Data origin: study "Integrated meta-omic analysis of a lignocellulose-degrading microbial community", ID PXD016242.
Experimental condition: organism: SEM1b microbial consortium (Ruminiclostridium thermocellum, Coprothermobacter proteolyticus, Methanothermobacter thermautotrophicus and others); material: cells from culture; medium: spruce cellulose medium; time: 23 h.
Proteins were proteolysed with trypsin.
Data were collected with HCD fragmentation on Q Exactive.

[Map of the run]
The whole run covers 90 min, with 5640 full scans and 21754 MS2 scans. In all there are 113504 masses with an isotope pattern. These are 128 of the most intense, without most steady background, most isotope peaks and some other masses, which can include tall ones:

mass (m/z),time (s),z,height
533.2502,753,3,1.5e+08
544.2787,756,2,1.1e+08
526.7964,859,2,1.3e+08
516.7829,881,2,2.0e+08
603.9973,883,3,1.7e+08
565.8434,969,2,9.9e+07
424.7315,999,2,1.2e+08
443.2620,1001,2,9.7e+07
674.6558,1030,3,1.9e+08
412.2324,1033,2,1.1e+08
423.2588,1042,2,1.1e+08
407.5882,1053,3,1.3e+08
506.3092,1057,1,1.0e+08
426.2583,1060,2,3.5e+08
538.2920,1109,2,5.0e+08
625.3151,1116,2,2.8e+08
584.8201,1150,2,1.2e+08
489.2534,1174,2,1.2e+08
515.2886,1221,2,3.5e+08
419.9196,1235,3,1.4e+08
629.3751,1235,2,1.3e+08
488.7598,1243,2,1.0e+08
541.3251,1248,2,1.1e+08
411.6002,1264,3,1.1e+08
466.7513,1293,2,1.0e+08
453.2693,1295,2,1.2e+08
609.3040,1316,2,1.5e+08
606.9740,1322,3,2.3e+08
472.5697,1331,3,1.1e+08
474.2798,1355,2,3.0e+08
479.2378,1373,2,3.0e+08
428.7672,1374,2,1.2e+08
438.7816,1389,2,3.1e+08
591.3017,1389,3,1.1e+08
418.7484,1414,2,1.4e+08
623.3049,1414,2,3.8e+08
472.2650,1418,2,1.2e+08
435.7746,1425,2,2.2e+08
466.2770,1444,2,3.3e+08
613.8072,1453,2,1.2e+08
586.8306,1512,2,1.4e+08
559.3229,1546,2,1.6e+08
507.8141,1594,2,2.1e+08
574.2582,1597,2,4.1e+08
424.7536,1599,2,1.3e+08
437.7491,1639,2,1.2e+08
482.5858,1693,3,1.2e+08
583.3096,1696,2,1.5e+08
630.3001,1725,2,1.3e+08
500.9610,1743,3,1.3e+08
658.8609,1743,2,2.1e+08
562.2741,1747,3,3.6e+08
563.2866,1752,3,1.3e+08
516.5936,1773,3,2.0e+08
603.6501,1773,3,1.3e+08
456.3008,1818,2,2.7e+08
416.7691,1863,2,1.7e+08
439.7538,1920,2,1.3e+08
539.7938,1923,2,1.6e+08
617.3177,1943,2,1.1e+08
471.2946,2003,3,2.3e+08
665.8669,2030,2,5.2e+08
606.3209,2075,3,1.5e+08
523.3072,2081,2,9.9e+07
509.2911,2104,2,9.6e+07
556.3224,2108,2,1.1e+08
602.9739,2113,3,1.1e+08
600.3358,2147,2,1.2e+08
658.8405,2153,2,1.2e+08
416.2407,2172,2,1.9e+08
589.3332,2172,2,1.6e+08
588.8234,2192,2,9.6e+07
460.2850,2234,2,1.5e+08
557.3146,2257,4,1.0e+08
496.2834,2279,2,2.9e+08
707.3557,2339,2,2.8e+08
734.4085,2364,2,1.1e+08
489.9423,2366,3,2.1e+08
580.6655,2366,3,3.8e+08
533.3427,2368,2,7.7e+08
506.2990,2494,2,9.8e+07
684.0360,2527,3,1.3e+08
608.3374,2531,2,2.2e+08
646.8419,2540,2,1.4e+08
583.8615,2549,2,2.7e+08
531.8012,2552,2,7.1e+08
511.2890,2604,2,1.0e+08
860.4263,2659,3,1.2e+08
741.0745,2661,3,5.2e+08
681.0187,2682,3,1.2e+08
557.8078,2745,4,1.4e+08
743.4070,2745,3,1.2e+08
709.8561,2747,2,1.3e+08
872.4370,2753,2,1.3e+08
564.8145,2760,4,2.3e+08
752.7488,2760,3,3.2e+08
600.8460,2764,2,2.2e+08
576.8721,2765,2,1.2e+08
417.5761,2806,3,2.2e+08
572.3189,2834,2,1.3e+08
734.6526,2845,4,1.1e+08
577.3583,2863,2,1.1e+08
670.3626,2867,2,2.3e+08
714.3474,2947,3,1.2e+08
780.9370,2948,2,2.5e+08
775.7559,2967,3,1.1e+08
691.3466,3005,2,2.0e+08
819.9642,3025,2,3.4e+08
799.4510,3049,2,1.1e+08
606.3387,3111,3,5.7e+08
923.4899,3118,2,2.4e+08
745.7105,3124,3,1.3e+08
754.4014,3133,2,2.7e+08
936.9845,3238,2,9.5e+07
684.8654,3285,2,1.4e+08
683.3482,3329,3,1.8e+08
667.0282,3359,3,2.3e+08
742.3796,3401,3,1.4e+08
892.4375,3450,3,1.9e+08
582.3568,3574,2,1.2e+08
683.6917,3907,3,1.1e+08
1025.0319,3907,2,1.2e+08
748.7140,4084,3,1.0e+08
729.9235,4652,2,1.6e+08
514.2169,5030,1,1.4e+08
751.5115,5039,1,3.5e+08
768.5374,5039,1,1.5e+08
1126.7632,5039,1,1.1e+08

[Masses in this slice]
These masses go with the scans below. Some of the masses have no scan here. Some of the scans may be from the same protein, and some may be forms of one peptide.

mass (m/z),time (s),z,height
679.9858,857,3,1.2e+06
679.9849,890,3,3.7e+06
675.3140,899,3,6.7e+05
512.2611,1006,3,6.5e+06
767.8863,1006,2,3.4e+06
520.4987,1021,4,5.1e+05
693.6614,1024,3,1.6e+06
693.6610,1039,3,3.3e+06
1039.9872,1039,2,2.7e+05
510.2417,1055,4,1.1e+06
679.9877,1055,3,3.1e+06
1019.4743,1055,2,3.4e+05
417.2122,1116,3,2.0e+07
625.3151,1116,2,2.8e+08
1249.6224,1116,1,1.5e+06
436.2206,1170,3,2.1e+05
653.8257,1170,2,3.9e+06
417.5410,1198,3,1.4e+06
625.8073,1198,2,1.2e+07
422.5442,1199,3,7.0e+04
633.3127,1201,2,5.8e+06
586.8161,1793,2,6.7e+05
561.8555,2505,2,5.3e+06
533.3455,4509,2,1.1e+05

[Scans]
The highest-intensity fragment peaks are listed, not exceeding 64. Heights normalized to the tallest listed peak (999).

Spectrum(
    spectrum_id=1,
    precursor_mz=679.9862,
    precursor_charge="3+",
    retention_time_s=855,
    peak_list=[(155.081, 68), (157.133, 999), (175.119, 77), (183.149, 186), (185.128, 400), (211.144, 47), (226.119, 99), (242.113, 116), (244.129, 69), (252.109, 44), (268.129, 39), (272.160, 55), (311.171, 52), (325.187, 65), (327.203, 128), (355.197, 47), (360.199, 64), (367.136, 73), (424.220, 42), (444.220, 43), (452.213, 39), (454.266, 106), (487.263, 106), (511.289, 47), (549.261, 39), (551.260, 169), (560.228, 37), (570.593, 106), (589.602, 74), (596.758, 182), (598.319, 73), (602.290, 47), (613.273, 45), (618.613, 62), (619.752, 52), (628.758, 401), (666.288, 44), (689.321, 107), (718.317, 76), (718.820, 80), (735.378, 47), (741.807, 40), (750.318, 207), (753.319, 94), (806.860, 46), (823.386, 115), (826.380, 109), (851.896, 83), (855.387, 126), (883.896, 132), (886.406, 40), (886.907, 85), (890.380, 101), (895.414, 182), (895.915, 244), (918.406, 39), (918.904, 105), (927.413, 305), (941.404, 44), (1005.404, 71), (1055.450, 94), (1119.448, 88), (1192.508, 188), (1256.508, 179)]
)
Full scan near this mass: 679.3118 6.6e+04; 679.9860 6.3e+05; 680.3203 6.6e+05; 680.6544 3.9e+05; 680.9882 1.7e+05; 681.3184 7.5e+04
Assignment: unknown

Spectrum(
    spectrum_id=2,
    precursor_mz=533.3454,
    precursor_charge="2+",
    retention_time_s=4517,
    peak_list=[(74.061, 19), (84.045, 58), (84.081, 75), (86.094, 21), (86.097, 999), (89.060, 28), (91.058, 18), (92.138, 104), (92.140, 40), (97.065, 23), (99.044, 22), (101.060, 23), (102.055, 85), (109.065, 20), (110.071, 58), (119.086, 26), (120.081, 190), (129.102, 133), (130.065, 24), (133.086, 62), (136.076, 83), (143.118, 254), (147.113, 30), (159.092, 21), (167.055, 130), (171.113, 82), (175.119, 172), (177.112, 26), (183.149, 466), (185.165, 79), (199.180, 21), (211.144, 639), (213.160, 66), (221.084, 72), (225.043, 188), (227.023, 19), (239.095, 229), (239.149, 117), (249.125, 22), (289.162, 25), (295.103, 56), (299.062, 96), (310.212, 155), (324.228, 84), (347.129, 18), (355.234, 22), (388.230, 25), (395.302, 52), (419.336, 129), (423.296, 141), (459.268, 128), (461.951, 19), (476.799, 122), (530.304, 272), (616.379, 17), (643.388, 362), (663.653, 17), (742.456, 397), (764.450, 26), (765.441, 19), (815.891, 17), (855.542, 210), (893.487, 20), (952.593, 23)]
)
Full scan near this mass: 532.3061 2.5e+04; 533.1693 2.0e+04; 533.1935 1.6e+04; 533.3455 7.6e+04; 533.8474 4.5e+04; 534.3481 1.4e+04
Assignment: LPIVLAAVNR, 99%
Protein: Pyruvate flavodoxin/ferredoxin oxidoreductase domain protein (Cthe_2392, A3DI15, Acetivibrio thermocellus)
Peak annotations:
immonium L/I 86.097
b2 211.144
a2 183.149
y7 742.456
y6 643.388
y5 530.304
internal AV-CO 143.118
y8 855.542
y1 175.119
internal PIV 310.212
b4 423.296
y4 459.268
y9++ 476.799
b3 324.228
internal AV 171.113
internal IV-CO 185.165
internal IV 213.160
a4 395.302
y3 388.230
y2 289.162
y9 952.593
internal VLAA 355.234

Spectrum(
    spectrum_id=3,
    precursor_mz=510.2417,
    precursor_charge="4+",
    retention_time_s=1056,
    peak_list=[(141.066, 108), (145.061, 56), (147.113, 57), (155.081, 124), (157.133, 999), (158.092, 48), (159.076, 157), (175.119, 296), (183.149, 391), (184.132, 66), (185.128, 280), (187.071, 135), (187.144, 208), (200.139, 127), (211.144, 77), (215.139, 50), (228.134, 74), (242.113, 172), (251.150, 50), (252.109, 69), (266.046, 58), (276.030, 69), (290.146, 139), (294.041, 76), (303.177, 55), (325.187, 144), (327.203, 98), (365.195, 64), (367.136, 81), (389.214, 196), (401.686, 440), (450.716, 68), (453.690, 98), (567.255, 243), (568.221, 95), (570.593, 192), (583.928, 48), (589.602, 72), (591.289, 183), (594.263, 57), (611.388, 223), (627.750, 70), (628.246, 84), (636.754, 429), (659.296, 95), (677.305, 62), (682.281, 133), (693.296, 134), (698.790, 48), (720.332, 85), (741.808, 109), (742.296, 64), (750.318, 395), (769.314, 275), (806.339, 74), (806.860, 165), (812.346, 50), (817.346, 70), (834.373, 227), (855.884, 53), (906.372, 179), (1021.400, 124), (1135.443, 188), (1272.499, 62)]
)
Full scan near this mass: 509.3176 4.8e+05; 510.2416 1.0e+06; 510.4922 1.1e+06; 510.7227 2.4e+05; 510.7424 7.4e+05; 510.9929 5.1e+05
Assignment: ALSGPINIHNDHSDTM[Dioxidation]GAR, 90%
Protein: Pyruvate flavodoxin/ferredoxin oxidoreductase domain protein (Cthe_2392, A3DI15, Acetivibrio thermocellus)
Peak annotations:
a2 157.133
y11++ 636.754
y13++ 750.318
internal PI-CO 183.149
y1 175.119
b2 185.128
y7 769.314
y5 567.255
y15+++ 570.593
y10 1135.443
y8 906.372
internal SGP 242.113
y14++ 806.860
internal PIN 325.187
y12++ 693.296
y6 682.281
internal IN-CO 200.139
y9 1021.400
internal GP 155.081
y13-NH3++ 741.808
y8++ 453.690
y10++ 568.221
y11-NH3++ 628.246
internal HND 367.136
internal PI 211.144
internal IN 228.134
y16+++ 589.602
y11-H2O++ 627.750
internal HN 252.109
internal NIH 365.195
y11 1272.499
internal SG 145.061
y3 303.177
internal IH 251.150
y1-NH3 158.092

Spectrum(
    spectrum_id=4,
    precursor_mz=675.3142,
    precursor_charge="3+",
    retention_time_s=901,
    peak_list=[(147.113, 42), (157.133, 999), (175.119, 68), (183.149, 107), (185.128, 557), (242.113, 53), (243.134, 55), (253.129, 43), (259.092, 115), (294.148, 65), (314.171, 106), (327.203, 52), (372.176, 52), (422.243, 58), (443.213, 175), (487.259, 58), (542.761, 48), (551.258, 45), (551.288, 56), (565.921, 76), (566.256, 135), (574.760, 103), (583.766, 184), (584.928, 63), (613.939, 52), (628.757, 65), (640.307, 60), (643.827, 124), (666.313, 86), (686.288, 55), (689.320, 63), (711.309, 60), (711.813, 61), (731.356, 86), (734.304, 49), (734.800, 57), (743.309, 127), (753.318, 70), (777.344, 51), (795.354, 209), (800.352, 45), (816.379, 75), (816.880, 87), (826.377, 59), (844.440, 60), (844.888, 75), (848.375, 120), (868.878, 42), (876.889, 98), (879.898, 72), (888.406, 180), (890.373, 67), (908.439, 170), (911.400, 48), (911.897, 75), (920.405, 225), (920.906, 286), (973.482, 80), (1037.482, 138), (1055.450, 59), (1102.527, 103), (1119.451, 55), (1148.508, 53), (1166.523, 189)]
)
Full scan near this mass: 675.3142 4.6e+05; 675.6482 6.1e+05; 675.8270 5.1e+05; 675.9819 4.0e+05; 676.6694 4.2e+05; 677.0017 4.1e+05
Against scan 3, the neutral mass is about 14.02 Da lighter. The peaks in common include scan 3's b2 and y1. Shifted by that mass, divided by the ion's charge: scan 3's y13++ to 743.309, y16+++ to 584.928.
Assignment: ALSGPIN[Deamidated]IHN[Deamidated]DHSDTM[Oxidation]GAR, 65% or other, 35%
Protein: Pyruvate flavodoxin/ferredoxin oxidoreductase domain protein (Cthe_2392, A3DI15, Acetivibrio thermocellus), if the peptide is right
Peak annotations:
a2 157.133
b2 185.128
y17++ 13C 920.906
y17++ 920.405
y17-CH4SO++ 888.406
y13++ 743.309
y15++ 848.375
y16++ 876.889
y15-CH4SO++ 13C 816.880
y17-NH3++ 911.897
y16-CH4SO++ 844.888
y15-CH4SO++ 816.379
y7 753.318
y1 175.119
y8 890.373
y7-CH4SO 689.320
y16+++ 584.928
y13-CH4SO++ 13C 711.813
y13-CH4SO++ 711.309
y8-CH4SO 826.377
y5-CH4SO 487.259
y13-NH3++ 734.800
internal SGP 242.113
y17+++ 613.939
y13-H2O++ 734.304
y17-H2O++ 911.400
y5 551.258

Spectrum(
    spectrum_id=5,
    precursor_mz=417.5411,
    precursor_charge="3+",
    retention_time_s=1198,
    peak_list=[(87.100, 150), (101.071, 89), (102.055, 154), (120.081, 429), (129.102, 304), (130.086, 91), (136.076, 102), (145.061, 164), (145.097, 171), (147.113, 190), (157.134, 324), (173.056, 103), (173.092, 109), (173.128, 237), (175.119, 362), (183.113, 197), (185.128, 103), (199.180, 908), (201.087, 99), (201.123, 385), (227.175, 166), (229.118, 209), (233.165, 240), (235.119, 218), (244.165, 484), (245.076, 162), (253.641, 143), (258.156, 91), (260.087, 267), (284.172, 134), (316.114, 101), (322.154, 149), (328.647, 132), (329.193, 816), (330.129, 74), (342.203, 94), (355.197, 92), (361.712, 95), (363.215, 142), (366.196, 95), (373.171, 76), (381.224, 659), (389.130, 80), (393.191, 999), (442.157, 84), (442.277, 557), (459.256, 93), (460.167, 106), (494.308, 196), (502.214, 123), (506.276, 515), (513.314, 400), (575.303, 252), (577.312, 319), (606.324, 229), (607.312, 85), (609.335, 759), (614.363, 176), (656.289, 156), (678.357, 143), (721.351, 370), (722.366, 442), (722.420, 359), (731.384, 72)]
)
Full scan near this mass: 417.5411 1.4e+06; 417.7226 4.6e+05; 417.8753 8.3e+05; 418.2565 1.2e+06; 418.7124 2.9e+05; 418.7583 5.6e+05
Assignment: LSGN[Deamidated]EATAIAM[Oxidation]R, 95%
Protein: Pyruvate flavodoxin/ferredoxin oxidoreductase domain protein (Cthe_2392, A3DI15, Acetivibrio thermocellus)
Peak annotations:
y3 393.191
y3-CH4SO 329.193
y4-CH4SO 442.277
y4 506.276
y5-CH4SO 513.314
b2 201.123
y1 175.119
y5 577.312
internal SGN[Deamidated] 260.087
a2 173.128
b2-H2O 183.113
y6-CH4SO 614.363
b7-H2O 656.289
immonium E 102.055
y2 322.154
y4++ 253.641
y6 678.357
b5 502.214
internal N[Deamidated]EA 316.114
y7-H2O++ 366.196
y2-CH4SO 258.156
internal SGN[Deamidated]E 389.130
b4 373.171
y7-H2O 731.384

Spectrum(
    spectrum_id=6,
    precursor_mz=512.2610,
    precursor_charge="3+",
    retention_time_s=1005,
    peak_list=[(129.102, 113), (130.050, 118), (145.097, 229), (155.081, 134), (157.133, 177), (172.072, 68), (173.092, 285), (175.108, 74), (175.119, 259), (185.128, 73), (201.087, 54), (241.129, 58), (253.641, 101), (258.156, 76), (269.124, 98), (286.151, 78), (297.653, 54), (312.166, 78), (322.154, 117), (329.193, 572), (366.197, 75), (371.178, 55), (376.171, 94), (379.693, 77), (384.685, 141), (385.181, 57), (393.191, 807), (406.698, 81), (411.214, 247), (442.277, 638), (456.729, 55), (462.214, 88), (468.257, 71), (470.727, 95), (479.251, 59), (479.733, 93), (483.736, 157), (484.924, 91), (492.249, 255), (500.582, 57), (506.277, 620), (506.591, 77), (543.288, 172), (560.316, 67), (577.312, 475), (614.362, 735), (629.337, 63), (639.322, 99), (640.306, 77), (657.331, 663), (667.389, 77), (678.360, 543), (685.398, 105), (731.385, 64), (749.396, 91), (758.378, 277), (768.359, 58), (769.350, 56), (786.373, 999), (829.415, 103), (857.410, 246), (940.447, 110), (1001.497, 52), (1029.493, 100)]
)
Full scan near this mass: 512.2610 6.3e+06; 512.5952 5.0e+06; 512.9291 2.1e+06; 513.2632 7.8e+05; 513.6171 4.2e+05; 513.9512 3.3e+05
Relative to scan 5, the neutral mass is about 284.16 Da heavier. Shared peaks include scan 5's y1, y2, y3, y4, y4++, y5 and y6. Moved by the same mass: scan 5's b4 to 657.331 (b6 here), b5 to 786.373 (b7 here).
Assignment: ERLSGNEATAIAM[Oxidation]R, 99%
Protein: Pyruvate flavodoxin/ferredoxin oxidoreductase domain protein (Cthe_2392, A3DI15, Acetivibrio thermocellus)
Peak annotations:
b7 786.373
y3 393.191
y6-CH4SO 614.362
b6 657.331
y4-CH4SO 442.277
y4 506.277
y3-CH4SO 329.193
y6 678.360
y5 577.312
internal AT 173.092
a7 758.378
y1 175.119
b8 857.410
internal AT-CO 145.097
internal AI-CO 157.133
b5 543.288
b7-H2O++ 384.685
internal AT-H2O 155.081
y2 322.154
b9-H2O 940.447
y7-CH4SO 685.398
a8 829.415
y4++ 253.641
b10 1029.493
b6-H2O 639.322
b2-NH3 269.124
b9-H2O++ 470.727
b9++ 479.733
y7 749.396
b2 286.151
b6-NH3 640.306
a2 258.156
y7-H2O++ 366.197
internal AI 185.128
b4-H2O 468.257
internal GN 172.072
y7-H2O 731.385
a6 629.337
b7-H2O 768.359
b7-NH3++ 385.181
b7-NH3 769.350
internal EA 201.087
a10 1001.497

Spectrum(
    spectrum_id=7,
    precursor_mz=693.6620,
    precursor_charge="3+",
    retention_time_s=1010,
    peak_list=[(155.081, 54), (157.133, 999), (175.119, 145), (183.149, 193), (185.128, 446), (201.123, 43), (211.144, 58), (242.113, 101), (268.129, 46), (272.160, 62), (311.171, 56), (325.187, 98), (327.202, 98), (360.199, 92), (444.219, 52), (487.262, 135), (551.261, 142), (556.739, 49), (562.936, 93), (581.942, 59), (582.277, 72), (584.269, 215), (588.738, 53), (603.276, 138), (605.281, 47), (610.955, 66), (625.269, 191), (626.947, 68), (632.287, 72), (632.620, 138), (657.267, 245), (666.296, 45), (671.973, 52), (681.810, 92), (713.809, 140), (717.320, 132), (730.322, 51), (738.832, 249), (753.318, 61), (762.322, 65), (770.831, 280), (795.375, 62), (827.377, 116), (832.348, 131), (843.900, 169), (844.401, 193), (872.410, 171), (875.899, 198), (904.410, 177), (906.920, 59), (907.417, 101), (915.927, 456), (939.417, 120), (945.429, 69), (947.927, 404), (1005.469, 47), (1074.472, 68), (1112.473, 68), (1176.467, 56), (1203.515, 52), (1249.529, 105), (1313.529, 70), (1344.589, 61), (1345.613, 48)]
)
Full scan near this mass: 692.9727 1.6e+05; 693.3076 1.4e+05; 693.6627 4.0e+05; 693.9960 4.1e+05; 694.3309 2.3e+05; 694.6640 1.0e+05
Relative to scan 3, the neutral mass is about 41.03 Da heavier. Recurring here: scan 3's b2 and y1. Moved by the same mass, divided by the ion's charge: that scan's y10 to 1176.467, y10++ to 588.738, y11 to 1313.529, y11++ to 657.267, y12++ to 713.809.
Assignment: ALSGPINIHNDH[Carbamidomethyl]SDTM[Oxidation]GAR, 65% or ALSGPINIHND[Carbamidomethyl]HSDTM[Oxidation]GAR, 10% or other, 25%
Protein: Pyruvate flavodoxin/ferredoxin oxidoreductase domain protein (Cthe_2392, A3DI15, Acetivibrio thermocellus), if the peptide is right
Peak annotations (best match):
a2 157.133
y17-CH4SO++ 915.927
b2 185.128
y17++ 947.927
y13++ 770.831
y13-CH4SO++ 738.832
y11++ 657.267
y15++ 875.899
y15-CH4SO++ 13C 844.401
internal PI-CO 183.149
y11-CH4SO++ 625.269
y16++ 904.410
y16-CH4SO++ 872.410
y15-CH4SO++ 843.900
y1 175.119
y5 551.261
y12++ 713.809
y16+++ 603.276
y17+++ 13C 632.620
y5-CH4SO 487.262
y17-NH3++ 939.417
y14++ 827.377
y11-CH4SO 1249.529
internal SGP 242.113
internal PIN 325.187
y12-CH4SO++ 681.810
y17+++ 632.287
y11 1313.529
y10-CH4SO 1112.473
y13-NH3++ 762.322
y14-CH4SO++ 795.375
b3 272.160
y7 753.318
internal PI 211.144
b4-H2O 311.171
y10 1176.467
internal GP 155.081
y10++ 588.738
y10-CH4SO++ 556.739
internal LS 201.123

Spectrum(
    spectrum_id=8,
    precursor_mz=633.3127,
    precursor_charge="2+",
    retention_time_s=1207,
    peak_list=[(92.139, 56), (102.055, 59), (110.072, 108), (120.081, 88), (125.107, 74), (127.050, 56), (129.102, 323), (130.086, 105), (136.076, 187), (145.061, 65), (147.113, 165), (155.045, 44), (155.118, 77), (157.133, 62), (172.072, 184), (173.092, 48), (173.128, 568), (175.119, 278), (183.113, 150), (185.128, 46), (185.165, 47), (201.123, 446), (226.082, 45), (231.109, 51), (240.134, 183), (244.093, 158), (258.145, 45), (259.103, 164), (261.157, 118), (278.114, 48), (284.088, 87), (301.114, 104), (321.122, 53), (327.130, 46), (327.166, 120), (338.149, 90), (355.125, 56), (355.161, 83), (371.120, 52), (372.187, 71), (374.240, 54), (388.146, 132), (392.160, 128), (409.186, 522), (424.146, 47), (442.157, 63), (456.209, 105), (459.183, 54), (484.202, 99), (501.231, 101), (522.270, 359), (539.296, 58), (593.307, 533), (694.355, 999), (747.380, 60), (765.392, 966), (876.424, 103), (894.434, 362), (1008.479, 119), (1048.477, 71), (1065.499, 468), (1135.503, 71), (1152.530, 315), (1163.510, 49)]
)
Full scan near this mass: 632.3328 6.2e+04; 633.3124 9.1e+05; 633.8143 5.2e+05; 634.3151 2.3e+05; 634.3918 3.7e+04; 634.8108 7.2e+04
Assignment: LSGNEATAIAM[Dioxidation]R, 90%
Protein: Pyruvate flavodoxin/ferredoxin oxidoreductase domain protein (Cthe_2392, A3DI15, Acetivibrio thermocellus)
Peak annotations:
y6 694.355
y7 765.392
a2 173.128
y5 593.307
y3 409.186
y10 1065.499
b2 201.123
y8 894.434
y4 522.270
y11 1152.530
y1 175.119
internal GN 172.072
b3-H2O 240.134
internal SGN 259.103
internal NE 244.093
b2-H2O 183.113
internal SGNE 388.146
y3-NH3 392.160
y9 1008.479
internal GNE 301.114
y8-H2O 876.424
b5 501.231
b5-NH3 484.202
y2 338.149
b4-NH3 355.161
y11-NH3 1135.503
b4 372.187
y10-NH3 1048.477
internal SG 145.061
internal AI-CO 157.133
y7-H2O 747.380
immonium E 102.055
internal SG-H2O 127.050
y2-NH3 321.122
internal AT 173.092
internal AI 185.128
internal NE-H2O 226.082
b3 258.145

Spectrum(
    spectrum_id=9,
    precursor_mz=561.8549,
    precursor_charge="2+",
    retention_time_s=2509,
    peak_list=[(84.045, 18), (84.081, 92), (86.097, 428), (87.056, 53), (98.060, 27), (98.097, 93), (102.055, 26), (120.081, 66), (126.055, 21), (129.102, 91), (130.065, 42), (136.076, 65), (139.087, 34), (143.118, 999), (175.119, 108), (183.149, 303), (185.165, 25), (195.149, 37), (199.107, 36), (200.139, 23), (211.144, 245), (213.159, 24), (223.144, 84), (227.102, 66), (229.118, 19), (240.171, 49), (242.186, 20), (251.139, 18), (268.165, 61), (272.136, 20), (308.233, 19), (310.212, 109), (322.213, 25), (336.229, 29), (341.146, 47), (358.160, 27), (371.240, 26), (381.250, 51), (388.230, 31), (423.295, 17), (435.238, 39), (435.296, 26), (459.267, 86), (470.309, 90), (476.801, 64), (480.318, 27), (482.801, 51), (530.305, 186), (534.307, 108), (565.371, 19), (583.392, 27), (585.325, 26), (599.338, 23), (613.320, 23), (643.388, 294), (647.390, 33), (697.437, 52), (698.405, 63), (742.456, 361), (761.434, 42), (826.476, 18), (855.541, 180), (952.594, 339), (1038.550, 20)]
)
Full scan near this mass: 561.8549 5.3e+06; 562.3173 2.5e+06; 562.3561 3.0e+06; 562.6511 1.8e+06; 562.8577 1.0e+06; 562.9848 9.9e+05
Against scan 2, the neutral mass is about 57.02 Da heavier. Shared peaks include that scan's y3, y4, y5, y6, y7, y8, y9 and y9++. Shifted by that mass: scan 2's b2 to 268.165, b3 to 381.250, b4 to 480.318.
Assignment: [Carbamidomethyl]-LPIVLAAVNR, 85% or other, 15%
Protein: Pyruvate flavodoxin/ferredoxin oxidoreductase domain protein (Cthe_2392, A3DI15, Acetivibrio thermocellus)
Peak annotations:
a1 143.118
immonium L/I 86.097
y7 742.456
y9 952.594
internal PI-CO 183.149
y6 643.388
internal PI 211.144
y5 530.305
y8 855.541
internal PIV 310.212
y1 175.119
y4 459.267
y9++ 476.801
b2 268.165
immonium N 87.056
b3 381.250
a2 240.171
y3 388.230
b4 480.318
internal IV-CO 185.165
internal IV 213.159
y2-NH3 272.136
internal PIVLAA 565.371
internal PIVL 423.295

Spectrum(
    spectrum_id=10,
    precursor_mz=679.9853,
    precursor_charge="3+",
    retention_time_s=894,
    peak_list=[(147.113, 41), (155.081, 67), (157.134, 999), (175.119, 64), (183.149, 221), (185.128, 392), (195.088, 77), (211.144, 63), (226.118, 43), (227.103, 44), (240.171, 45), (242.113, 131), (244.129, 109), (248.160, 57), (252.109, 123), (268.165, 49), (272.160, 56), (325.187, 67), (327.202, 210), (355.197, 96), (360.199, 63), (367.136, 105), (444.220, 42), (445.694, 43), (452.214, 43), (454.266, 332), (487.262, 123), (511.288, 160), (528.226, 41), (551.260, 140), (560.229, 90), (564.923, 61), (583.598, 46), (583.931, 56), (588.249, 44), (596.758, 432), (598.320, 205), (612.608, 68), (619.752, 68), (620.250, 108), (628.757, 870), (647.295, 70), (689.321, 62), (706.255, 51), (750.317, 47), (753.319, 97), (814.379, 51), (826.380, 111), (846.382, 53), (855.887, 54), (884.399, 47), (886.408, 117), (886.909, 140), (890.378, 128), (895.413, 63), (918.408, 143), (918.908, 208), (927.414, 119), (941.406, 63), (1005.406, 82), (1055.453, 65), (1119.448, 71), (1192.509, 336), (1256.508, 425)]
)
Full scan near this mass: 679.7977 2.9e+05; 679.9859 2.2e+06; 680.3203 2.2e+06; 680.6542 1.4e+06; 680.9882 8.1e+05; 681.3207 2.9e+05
Assignment: ALSGP[Oxidation]INIHNDHSDTM[Oxidation]GAR, 45% or other, 55%
Protein: Pyruvate flavodoxin/ferredoxin oxidoreductase domain protein (Cthe_2392, A3DI15, Acetivibrio thermocellus), if the peptide is right
Peak annotations:
a2 157.134
y11++ 628.757
y11-CH4SO++ 596.758
y11 1256.508
b2 185.128
y11-CH4SO 1192.509
internal P[Oxidation]INI 454.266
y17-NH3++ 918.908
y17-H2O++ 918.408
y5 551.260
y8 890.378
internal HN 252.109
y5-CH4SO 487.262
y17++ 927.414
y8-CH4SO 826.380
y11-NH3++ 620.250
internal HND 367.136
y7 753.319
y10++ 560.229
y9 1005.406
y10 1119.448
y11-H2O++ 619.752
y10-CH4SO 1055.453
y1 175.119
y9-CH4SO 941.406
y17-CH4SO++ 895.413
y7-CH4SO 689.321
b3 272.160
y15-H2O++ 846.382
y8++ 445.694
y10-CH4SO++ 528.226

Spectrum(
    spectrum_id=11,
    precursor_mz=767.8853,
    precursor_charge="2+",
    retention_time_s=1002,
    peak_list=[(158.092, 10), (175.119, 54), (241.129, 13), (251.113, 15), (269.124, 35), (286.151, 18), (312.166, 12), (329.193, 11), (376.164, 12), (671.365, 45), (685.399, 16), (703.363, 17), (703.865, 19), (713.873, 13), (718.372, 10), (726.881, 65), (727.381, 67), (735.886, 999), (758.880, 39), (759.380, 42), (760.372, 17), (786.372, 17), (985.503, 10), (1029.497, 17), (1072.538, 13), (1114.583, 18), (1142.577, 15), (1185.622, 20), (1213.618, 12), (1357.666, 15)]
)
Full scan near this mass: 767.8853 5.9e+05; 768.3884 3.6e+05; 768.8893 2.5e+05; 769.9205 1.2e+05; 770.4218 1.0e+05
The same neutral mass as scan 6, in a different charge state and at about the same time. Recurring here: scan 6's b2, b7, b10 and y1.
Assignment: ERLSGNEATAIAM[Oxidation]R, 99%
Protein: Pyruvate flavodoxin/ferredoxin oxidoreductase domain protein (Cthe_2392, A3DI15, Acetivibrio thermocellus)
Peak annotations:
precursor-CH4SO++ 735.886
y1 175.119
y13-CH4SO++ 671.365
precursor-H2O++ 13C 759.380
precursor-H2O++ 758.880
b2-NH3 269.124
a12 1185.622
y13++ 13C 703.865
b2 286.151
a11 1114.583
b7 786.372
y13++ 703.363
b10 1029.497
y7-CH4SO 685.399
b11 1142.577
y11-CH4SO 1072.538
b12 1213.618
y3-NH3 376.164
y3-CH4SO 329.193
y1-NH3 158.092
y10-CH4SO 985.503

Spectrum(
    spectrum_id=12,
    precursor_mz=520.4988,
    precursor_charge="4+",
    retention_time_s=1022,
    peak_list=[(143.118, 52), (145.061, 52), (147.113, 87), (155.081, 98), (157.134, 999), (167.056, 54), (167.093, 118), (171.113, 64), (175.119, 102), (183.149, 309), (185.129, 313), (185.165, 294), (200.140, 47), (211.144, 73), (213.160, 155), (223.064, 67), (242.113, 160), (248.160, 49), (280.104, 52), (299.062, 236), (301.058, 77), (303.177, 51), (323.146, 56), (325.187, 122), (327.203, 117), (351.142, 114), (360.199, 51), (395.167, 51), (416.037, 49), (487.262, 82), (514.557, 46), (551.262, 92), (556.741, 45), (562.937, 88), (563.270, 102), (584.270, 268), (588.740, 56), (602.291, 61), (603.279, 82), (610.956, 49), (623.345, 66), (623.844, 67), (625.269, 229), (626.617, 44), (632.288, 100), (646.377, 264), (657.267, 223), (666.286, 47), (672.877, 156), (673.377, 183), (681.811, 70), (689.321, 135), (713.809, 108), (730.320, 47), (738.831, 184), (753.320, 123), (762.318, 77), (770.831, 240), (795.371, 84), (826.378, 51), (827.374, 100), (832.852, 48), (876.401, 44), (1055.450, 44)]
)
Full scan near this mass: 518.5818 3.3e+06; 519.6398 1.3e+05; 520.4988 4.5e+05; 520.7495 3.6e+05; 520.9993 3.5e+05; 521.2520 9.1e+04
Against scan 3, the neutral mass is about 41.03 Da heavier. Shared peaks include scan 3's b2, y1 and y3. Shifted by that mass, divided by the ion's charge: that scan's y10++ to 588.740, y11++ to 657.267, y12++ to 713.809, y13++ to 770.831, y14++ to 827.374.
Assignment: ALSGPINIHNDH[Carbamidomethyl]SDTM[Oxidation]GAR, 60% or ALSGPINIHND[Carbamidomethyl]HSDTM[Oxidation]GAR, 10% or ALSGPINIH[Carbamidomethyl]NDHSDTM[Oxidation]GAR, 5% or other, 25%
Protein: Pyruvate flavodoxin/ferredoxin oxidoreductase domain protein (Cthe_2392, A3DI15, Acetivibrio thermocellus), if the peptide is right
Peak annotations (best match):
a2 157.134
b2 185.129
y15+++ 584.270
y13++ 770.831
y11-CH4SO++ 625.269
y11++ 657.267
y13-CH4SO++ 738.831
internal SGP 242.113
y7-CH4SO 689.321
y7 753.320
internal PIN 325.187
y12++ 713.809
y1 175.119
y17+++ 632.288
y14++ 827.374
y5 551.262
y14-CH4SO++ 795.371
y16+++ 603.279
y5-CH4SO 487.262
y13-NH3++ 762.318
y12-CH4SO++ 681.811
y6-CH4SO 602.291
y10++ 588.740
y3 303.177
y6 666.286
y10-CH4SO++ 556.741

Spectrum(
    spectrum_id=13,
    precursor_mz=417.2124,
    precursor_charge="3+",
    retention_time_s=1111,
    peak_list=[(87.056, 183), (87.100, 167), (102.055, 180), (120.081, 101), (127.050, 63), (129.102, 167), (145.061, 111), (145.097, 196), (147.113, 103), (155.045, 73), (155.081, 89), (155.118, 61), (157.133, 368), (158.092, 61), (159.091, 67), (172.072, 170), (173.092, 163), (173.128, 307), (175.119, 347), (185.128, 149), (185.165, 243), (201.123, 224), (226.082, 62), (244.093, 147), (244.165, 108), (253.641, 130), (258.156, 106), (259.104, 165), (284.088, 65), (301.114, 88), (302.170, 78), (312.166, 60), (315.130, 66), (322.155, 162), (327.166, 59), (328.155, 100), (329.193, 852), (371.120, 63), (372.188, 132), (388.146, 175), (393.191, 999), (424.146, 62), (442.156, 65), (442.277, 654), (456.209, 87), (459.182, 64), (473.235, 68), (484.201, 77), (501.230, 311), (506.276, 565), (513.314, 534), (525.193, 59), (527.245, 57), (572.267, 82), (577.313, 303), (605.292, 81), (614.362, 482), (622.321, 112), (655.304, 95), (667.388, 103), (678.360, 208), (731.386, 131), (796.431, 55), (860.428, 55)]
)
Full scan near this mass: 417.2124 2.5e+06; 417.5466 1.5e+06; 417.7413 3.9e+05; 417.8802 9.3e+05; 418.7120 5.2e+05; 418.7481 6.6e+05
Against scan 5, this peptide measures about 0.99 Da lighter. Shared peaks include that scan's b2, y1, y2, y3, y4, y4++, y5 and y6. Moved by the same mass: that scan's b4 to 372.188, b5 to 501.230.
Assignment: LSGNEATAIAM[Oxidation]R, 99%
Protein: Pyruvate flavodoxin/ferredoxin oxidoreductase domain protein (Cthe_2392, A3DI15, Acetivibrio thermocellus)
Peak annotations:
y3 393.191
y3-CH4SO 329.193
y4-CH4SO 442.277
y4 506.276
y5-CH4SO 513.314
y6-CH4SO 614.362
y1 175.119
b5 501.230
a2 173.128
y5 577.313
b2 201.123
y6 678.360
immonium N 87.056
immonium E 102.055
internal SGNE 388.146
internal SGN 259.104
y2 322.155
b4 372.188
y7-H2O 731.386
y4++ 253.641
y2-CH4SO 258.156
b7-H2O 655.304
internal GNE 301.114
b6 572.267
b5-NH3 484.201
a5 473.235
internal NEA 315.130
y1-NH3 158.092
y8-H2O 860.428

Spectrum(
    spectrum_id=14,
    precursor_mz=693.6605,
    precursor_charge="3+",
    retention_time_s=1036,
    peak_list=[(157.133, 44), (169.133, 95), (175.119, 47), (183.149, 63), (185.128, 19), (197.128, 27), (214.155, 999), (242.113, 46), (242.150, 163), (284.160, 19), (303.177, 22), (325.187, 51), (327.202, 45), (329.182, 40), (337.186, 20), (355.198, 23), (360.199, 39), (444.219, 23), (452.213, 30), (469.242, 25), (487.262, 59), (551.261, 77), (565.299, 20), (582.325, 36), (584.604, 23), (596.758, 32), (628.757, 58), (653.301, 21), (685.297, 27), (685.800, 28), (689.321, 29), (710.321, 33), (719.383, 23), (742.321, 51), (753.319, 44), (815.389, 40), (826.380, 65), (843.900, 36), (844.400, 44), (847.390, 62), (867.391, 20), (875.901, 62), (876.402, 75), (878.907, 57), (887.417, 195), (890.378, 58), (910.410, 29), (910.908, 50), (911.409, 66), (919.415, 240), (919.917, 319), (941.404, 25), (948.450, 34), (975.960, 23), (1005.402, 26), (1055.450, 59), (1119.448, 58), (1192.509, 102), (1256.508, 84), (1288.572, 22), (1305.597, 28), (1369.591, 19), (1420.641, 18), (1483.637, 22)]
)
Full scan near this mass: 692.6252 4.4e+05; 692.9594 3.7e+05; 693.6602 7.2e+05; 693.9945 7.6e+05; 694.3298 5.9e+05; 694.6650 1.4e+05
Assignment: [Carbamidomethyl]-ALSGPINIHNDHSDTM[Oxidation]GAR, 85% or other, 15%
Protein: Pyruvate flavodoxin/ferredoxin oxidoreductase domain protein (Cthe_2392, A3DI15, Acetivibrio thermocellus)
Peak annotations:
a2 214.155
y17++ 13C 919.917
y17++ 919.415
y17-CH4SO++ 887.417
b2 242.150
y11-CH4SO 1192.509
y11 1256.508
y5 551.261
y16++ 13C 876.402
y17-NH3++ 13C 911.409
y8-CH4SO 826.380
y16++ 875.901
y15++ 847.390
y10-CH4SO 1055.450
y5-CH4SO 487.262
y8 890.378
y10 1119.448
y11++ 628.757
y13++ 742.321
internal PIN 325.187
y17-NH3++ 910.908
y1 175.119
internal SGP 242.113
y16-CH4SO++ 13C 844.400
y7 753.319
b15++ 815.389
b3 329.182
y16-CH4SO++ 843.900
y13-CH4SO++ 710.321
y11-CH4SO++ 596.758
y17-H2O++ 910.410
y7-CH4SO 689.321
y12++ 13C 685.800
y12-CH4SO 1305.597
y12++ 685.297
y9 1005.402
y9-CH4SO 941.404
y18++ 975.960
internal LSGP 355.198
y3 303.177
y13 1483.637
y12-CH4SO++ 653.301
y16-NH3++ 867.391
y12 1369.591

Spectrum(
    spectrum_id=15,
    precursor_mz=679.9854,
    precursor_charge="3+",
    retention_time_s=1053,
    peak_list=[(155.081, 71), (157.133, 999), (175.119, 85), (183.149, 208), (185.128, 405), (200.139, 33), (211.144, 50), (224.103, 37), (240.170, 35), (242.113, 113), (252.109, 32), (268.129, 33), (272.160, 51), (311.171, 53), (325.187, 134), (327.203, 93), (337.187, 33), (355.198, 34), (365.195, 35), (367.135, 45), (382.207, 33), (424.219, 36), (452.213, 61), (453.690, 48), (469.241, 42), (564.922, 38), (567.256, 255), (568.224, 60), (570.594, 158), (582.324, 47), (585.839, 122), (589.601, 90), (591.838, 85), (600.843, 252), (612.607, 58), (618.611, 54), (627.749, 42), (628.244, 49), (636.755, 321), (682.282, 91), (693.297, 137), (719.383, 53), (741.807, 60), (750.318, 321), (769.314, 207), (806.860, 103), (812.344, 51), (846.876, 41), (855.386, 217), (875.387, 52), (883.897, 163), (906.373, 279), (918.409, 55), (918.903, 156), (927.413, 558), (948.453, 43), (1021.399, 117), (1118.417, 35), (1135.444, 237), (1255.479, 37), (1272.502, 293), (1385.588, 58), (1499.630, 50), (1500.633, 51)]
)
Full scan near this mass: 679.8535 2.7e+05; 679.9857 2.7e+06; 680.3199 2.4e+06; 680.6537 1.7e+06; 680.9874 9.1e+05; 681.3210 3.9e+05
Same neutral mass as scan 3, at another charge and at about the same time. The peaks in common include scan 3's y10, y10++, y11, y11++, y12++, y13++, y14++ and y16+++.
Assignment: ALSGPINIHNDHSDTM[Dioxidation]GAR, 85% or other, 15%
Protein: Pyruvate flavodoxin/ferredoxin oxidoreductase domain protein (Cthe_2392, A3DI15, Acetivibrio thermocellus)
Peak annotations:
a2 157.133
y17++ 927.413
b2 185.128
y13++ 750.318
y11++ 636.755
y11 1272.502
y8 906.373
y5 567.256
y10 1135.444
y15++ 855.386
internal PI-CO 183.149
y7 769.314
y16++ 883.897
y17-NH3++ 918.903
y12++ 693.297
internal PIN 325.187
y9 1021.399
internal SGP 242.113
y14++ 806.860
y6 682.282
y16+++ 589.601
y1 175.119
internal GP 155.081
y10++ 568.224
y13-NH3++ 741.807
y12 1385.588
y17-H2O++ 918.409
y17+++ 618.611
b4-H2O 311.171
y16-NH3++ 875.387
b3 272.160
y13 13C 1500.633
internal PI 211.144
y13 1499.630
y11-NH3++ 628.244
y8++ 453.690
internal HND 367.135
y11-H2O++ 627.749
y15-NH3++ 846.876
y11-NH3 1255.479
internal SGP-H2O 224.103
y10-NH3 1118.417
internal NIH 365.195
internal LSGP 355.198
internal GPIN 382.207
internal HN 252.109

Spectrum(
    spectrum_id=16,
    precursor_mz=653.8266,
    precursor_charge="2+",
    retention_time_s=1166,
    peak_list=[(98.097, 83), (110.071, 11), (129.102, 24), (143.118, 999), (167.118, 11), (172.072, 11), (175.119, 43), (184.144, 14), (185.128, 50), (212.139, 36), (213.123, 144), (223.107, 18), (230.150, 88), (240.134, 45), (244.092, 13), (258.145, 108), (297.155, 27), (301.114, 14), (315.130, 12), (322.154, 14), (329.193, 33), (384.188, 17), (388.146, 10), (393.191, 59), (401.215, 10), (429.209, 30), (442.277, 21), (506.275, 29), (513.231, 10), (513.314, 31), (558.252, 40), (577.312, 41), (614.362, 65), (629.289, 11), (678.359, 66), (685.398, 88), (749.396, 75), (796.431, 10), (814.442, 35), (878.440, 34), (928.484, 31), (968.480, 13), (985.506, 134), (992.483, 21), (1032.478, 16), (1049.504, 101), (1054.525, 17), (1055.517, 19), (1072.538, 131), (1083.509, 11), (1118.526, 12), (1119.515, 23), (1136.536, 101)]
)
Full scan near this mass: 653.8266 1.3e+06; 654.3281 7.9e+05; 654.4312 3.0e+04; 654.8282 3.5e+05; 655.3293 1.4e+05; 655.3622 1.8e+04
Relative to scan 13, this peptide measures about 57.02 Da heavier. Recurring here: scan 13's y1, y2, y3, y4, y5 and y6. Moved by the same mass: scan 13's b2 to 258.145, b4 to 429.209, b5 to 558.252, b6 to 629.289.
Assignment: [Carbamidomethyl]-LSGNEATAIAM[Oxidation]R, 85% or other, 15%
Protein: Pyruvate flavodoxin/ferredoxin oxidoreductase domain protein (Cthe_2392, A3DI15, Acetivibrio thermocellus)
Peak annotations:
a1 143.118
y10-CH4SO 985.506
y11-CH4SO 1072.538
b2 258.145
y10 1049.504
y11 1136.536
y7-CH4SO 685.398
a2 230.150
y7 749.396
y6 678.359
y6-CH4SO 614.362
y3 393.191
internal AI 185.128
b2-H2O 240.134
y1 175.119
y5 577.312
b5 558.252
y8-CH4SO 814.442
y8 878.440
y3-CH4SO 329.193
y9-CH4SO 928.484
y5-CH4SO 513.314
b4 429.209
y4 506.275
b3-H2O 297.155
y11-NH3 1119.515
y9 992.483
y4-CH4SO 442.277
y10-NH3 1032.478
internal GNE 301.114
y2 322.154
internal NE 244.092
y11-H2O 1118.526
internal NEA 315.130
internal GN 172.072
b6 629.289
a4 401.215
internal SGNE 388.146

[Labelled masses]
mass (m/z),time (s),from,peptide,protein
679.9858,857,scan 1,not assigned,-
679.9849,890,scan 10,ALSGP[Oxidation]INIHNDHSDTM[Oxidation]GAR (only a guess),"Pyruvate flavodoxin/ferredoxin oxidoreductase domain protein (A3DI15), if the peptide is right"
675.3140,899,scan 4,ALSGPIN[Deamidated]IHN[Deamidated]DHSDTM[Oxidation]GAR (uncertain),"Pyruvate flavodoxin/ferredoxin oxidoreductase domain protein (A3DI15), if the peptide is right"
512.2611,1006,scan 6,ERLSGNEATAIAM[Oxidation]R,Pyruvate flavodoxin/ferredoxin oxidoreductase domain protein (A3DI15)
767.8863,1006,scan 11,ERLSGNEATAIAM[Oxidation]R,Pyruvate flavodoxin/ferredoxin oxidoreductase domain protein (A3DI15)
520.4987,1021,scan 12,ALSGPINIHNDH[Carbamidomethyl]SDTM[Oxidation]GAR (uncertain),"Pyruvate flavodoxin/ferredoxin oxidoreductase domain protein (A3DI15), if the peptide is right"
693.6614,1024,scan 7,ALSGPINIHNDH[Carbamidomethyl]SDTM[Oxidation]GAR (uncertain),"Pyruvate flavodoxin/ferredoxin oxidoreductase domain protein (A3DI15), if the peptide is right"
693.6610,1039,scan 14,[Carbamidomethyl]-ALSGPINIHNDHSDTM[Oxidation]GAR,Pyruvate flavodoxin/ferredoxin oxidoreductase domain protein (A3DI15)
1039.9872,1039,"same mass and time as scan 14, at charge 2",[Carbamidomethyl]-ALSGPINIHNDHSDTM[Oxidation]GAR,Pyruvate flavodoxin/ferredoxin oxidoreductase domain protein (A3DI15)
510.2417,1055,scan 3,ALSGPINIHNDHSDTM[Dioxidation]GAR,Pyruvate flavodoxin/ferredoxin oxidoreductase domain protein (A3DI15)
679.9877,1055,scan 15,ALSGPINIHNDHSDTM[Dioxidation]GAR,Pyruvate flavodoxin/ferredoxin oxidoreductase domain protein (A3DI15)
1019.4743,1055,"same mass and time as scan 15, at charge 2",ALSGPINIHNDHSDTM[Dioxidation]GAR,Pyruvate flavodoxin/ferredoxin oxidoreductase domain protein (A3DI15)
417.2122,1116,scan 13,LSGNEATAIAM[Oxidation]R,Pyruvate flavodoxin/ferredoxin oxidoreductase domain protein (A3DI15)
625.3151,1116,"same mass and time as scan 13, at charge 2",LSGNEATAIAM[Oxidation]R,Pyruvate flavodoxin/ferredoxin oxidoreductase domain protein (A3DI15)
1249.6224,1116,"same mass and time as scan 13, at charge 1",LSGNEATAIAM[Oxidation]R,Pyruvate flavodoxin/ferredoxin oxidoreductase domain protein (A3DI15)
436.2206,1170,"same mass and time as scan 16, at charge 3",[Carbamidomethyl]-LSGNEATAIAM[Oxidation]R,Pyruvate flavodoxin/ferredoxin oxidoreductase domain protein (A3DI15)
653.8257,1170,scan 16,[Carbamidomethyl]-LSGNEATAIAM[Oxidation]R,Pyruvate flavodoxin/ferredoxin oxidoreductase domain protein (A3DI15)
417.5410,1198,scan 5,LSGN[Deamidated]EATAIAM[Oxidation]R,Pyruvate flavodoxin/ferredoxin oxidoreductase domain protein (A3DI15)
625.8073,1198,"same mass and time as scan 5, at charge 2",LSGN[Deamidated]EATAIAM[Oxidation]R,Pyruvate flavodoxin/ferredoxin oxidoreductase domain protein (A3DI15)
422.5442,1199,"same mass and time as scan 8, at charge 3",LSGNEATAIAM[Dioxidation]R,Pyruvate flavodoxin/ferredoxin oxidoreductase domain protein (A3DI15)
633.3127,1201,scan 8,LSGNEATAIAM[Dioxidation]R,Pyruvate flavodoxin/ferredoxin oxidoreductase domain protein (A3DI15)
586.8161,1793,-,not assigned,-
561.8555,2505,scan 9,[Carbamidomethyl]-LPIVLAAVNR,Pyruvate flavodoxin/ferredoxin oxidoreductase domain protein (A3DI15)
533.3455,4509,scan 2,LPIVLAAVNR,Pyruvate flavodoxin/ferredoxin oxidoreductase domain protein (A3DI15)

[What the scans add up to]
- Scans 2, 3, 5, 6, 8, 9, 11, 13, 14, 15 and 16: 4 peptides of Pyruvate flavodoxin/ferredoxin oxidoreductase domain protein (Cthe_2392, A3DI15, Acetivibrio thermocellus). These scans cover residues 5-18 and 100-128 of its 394 residues. Scans 4, 7, 10 and 12 may belong here too.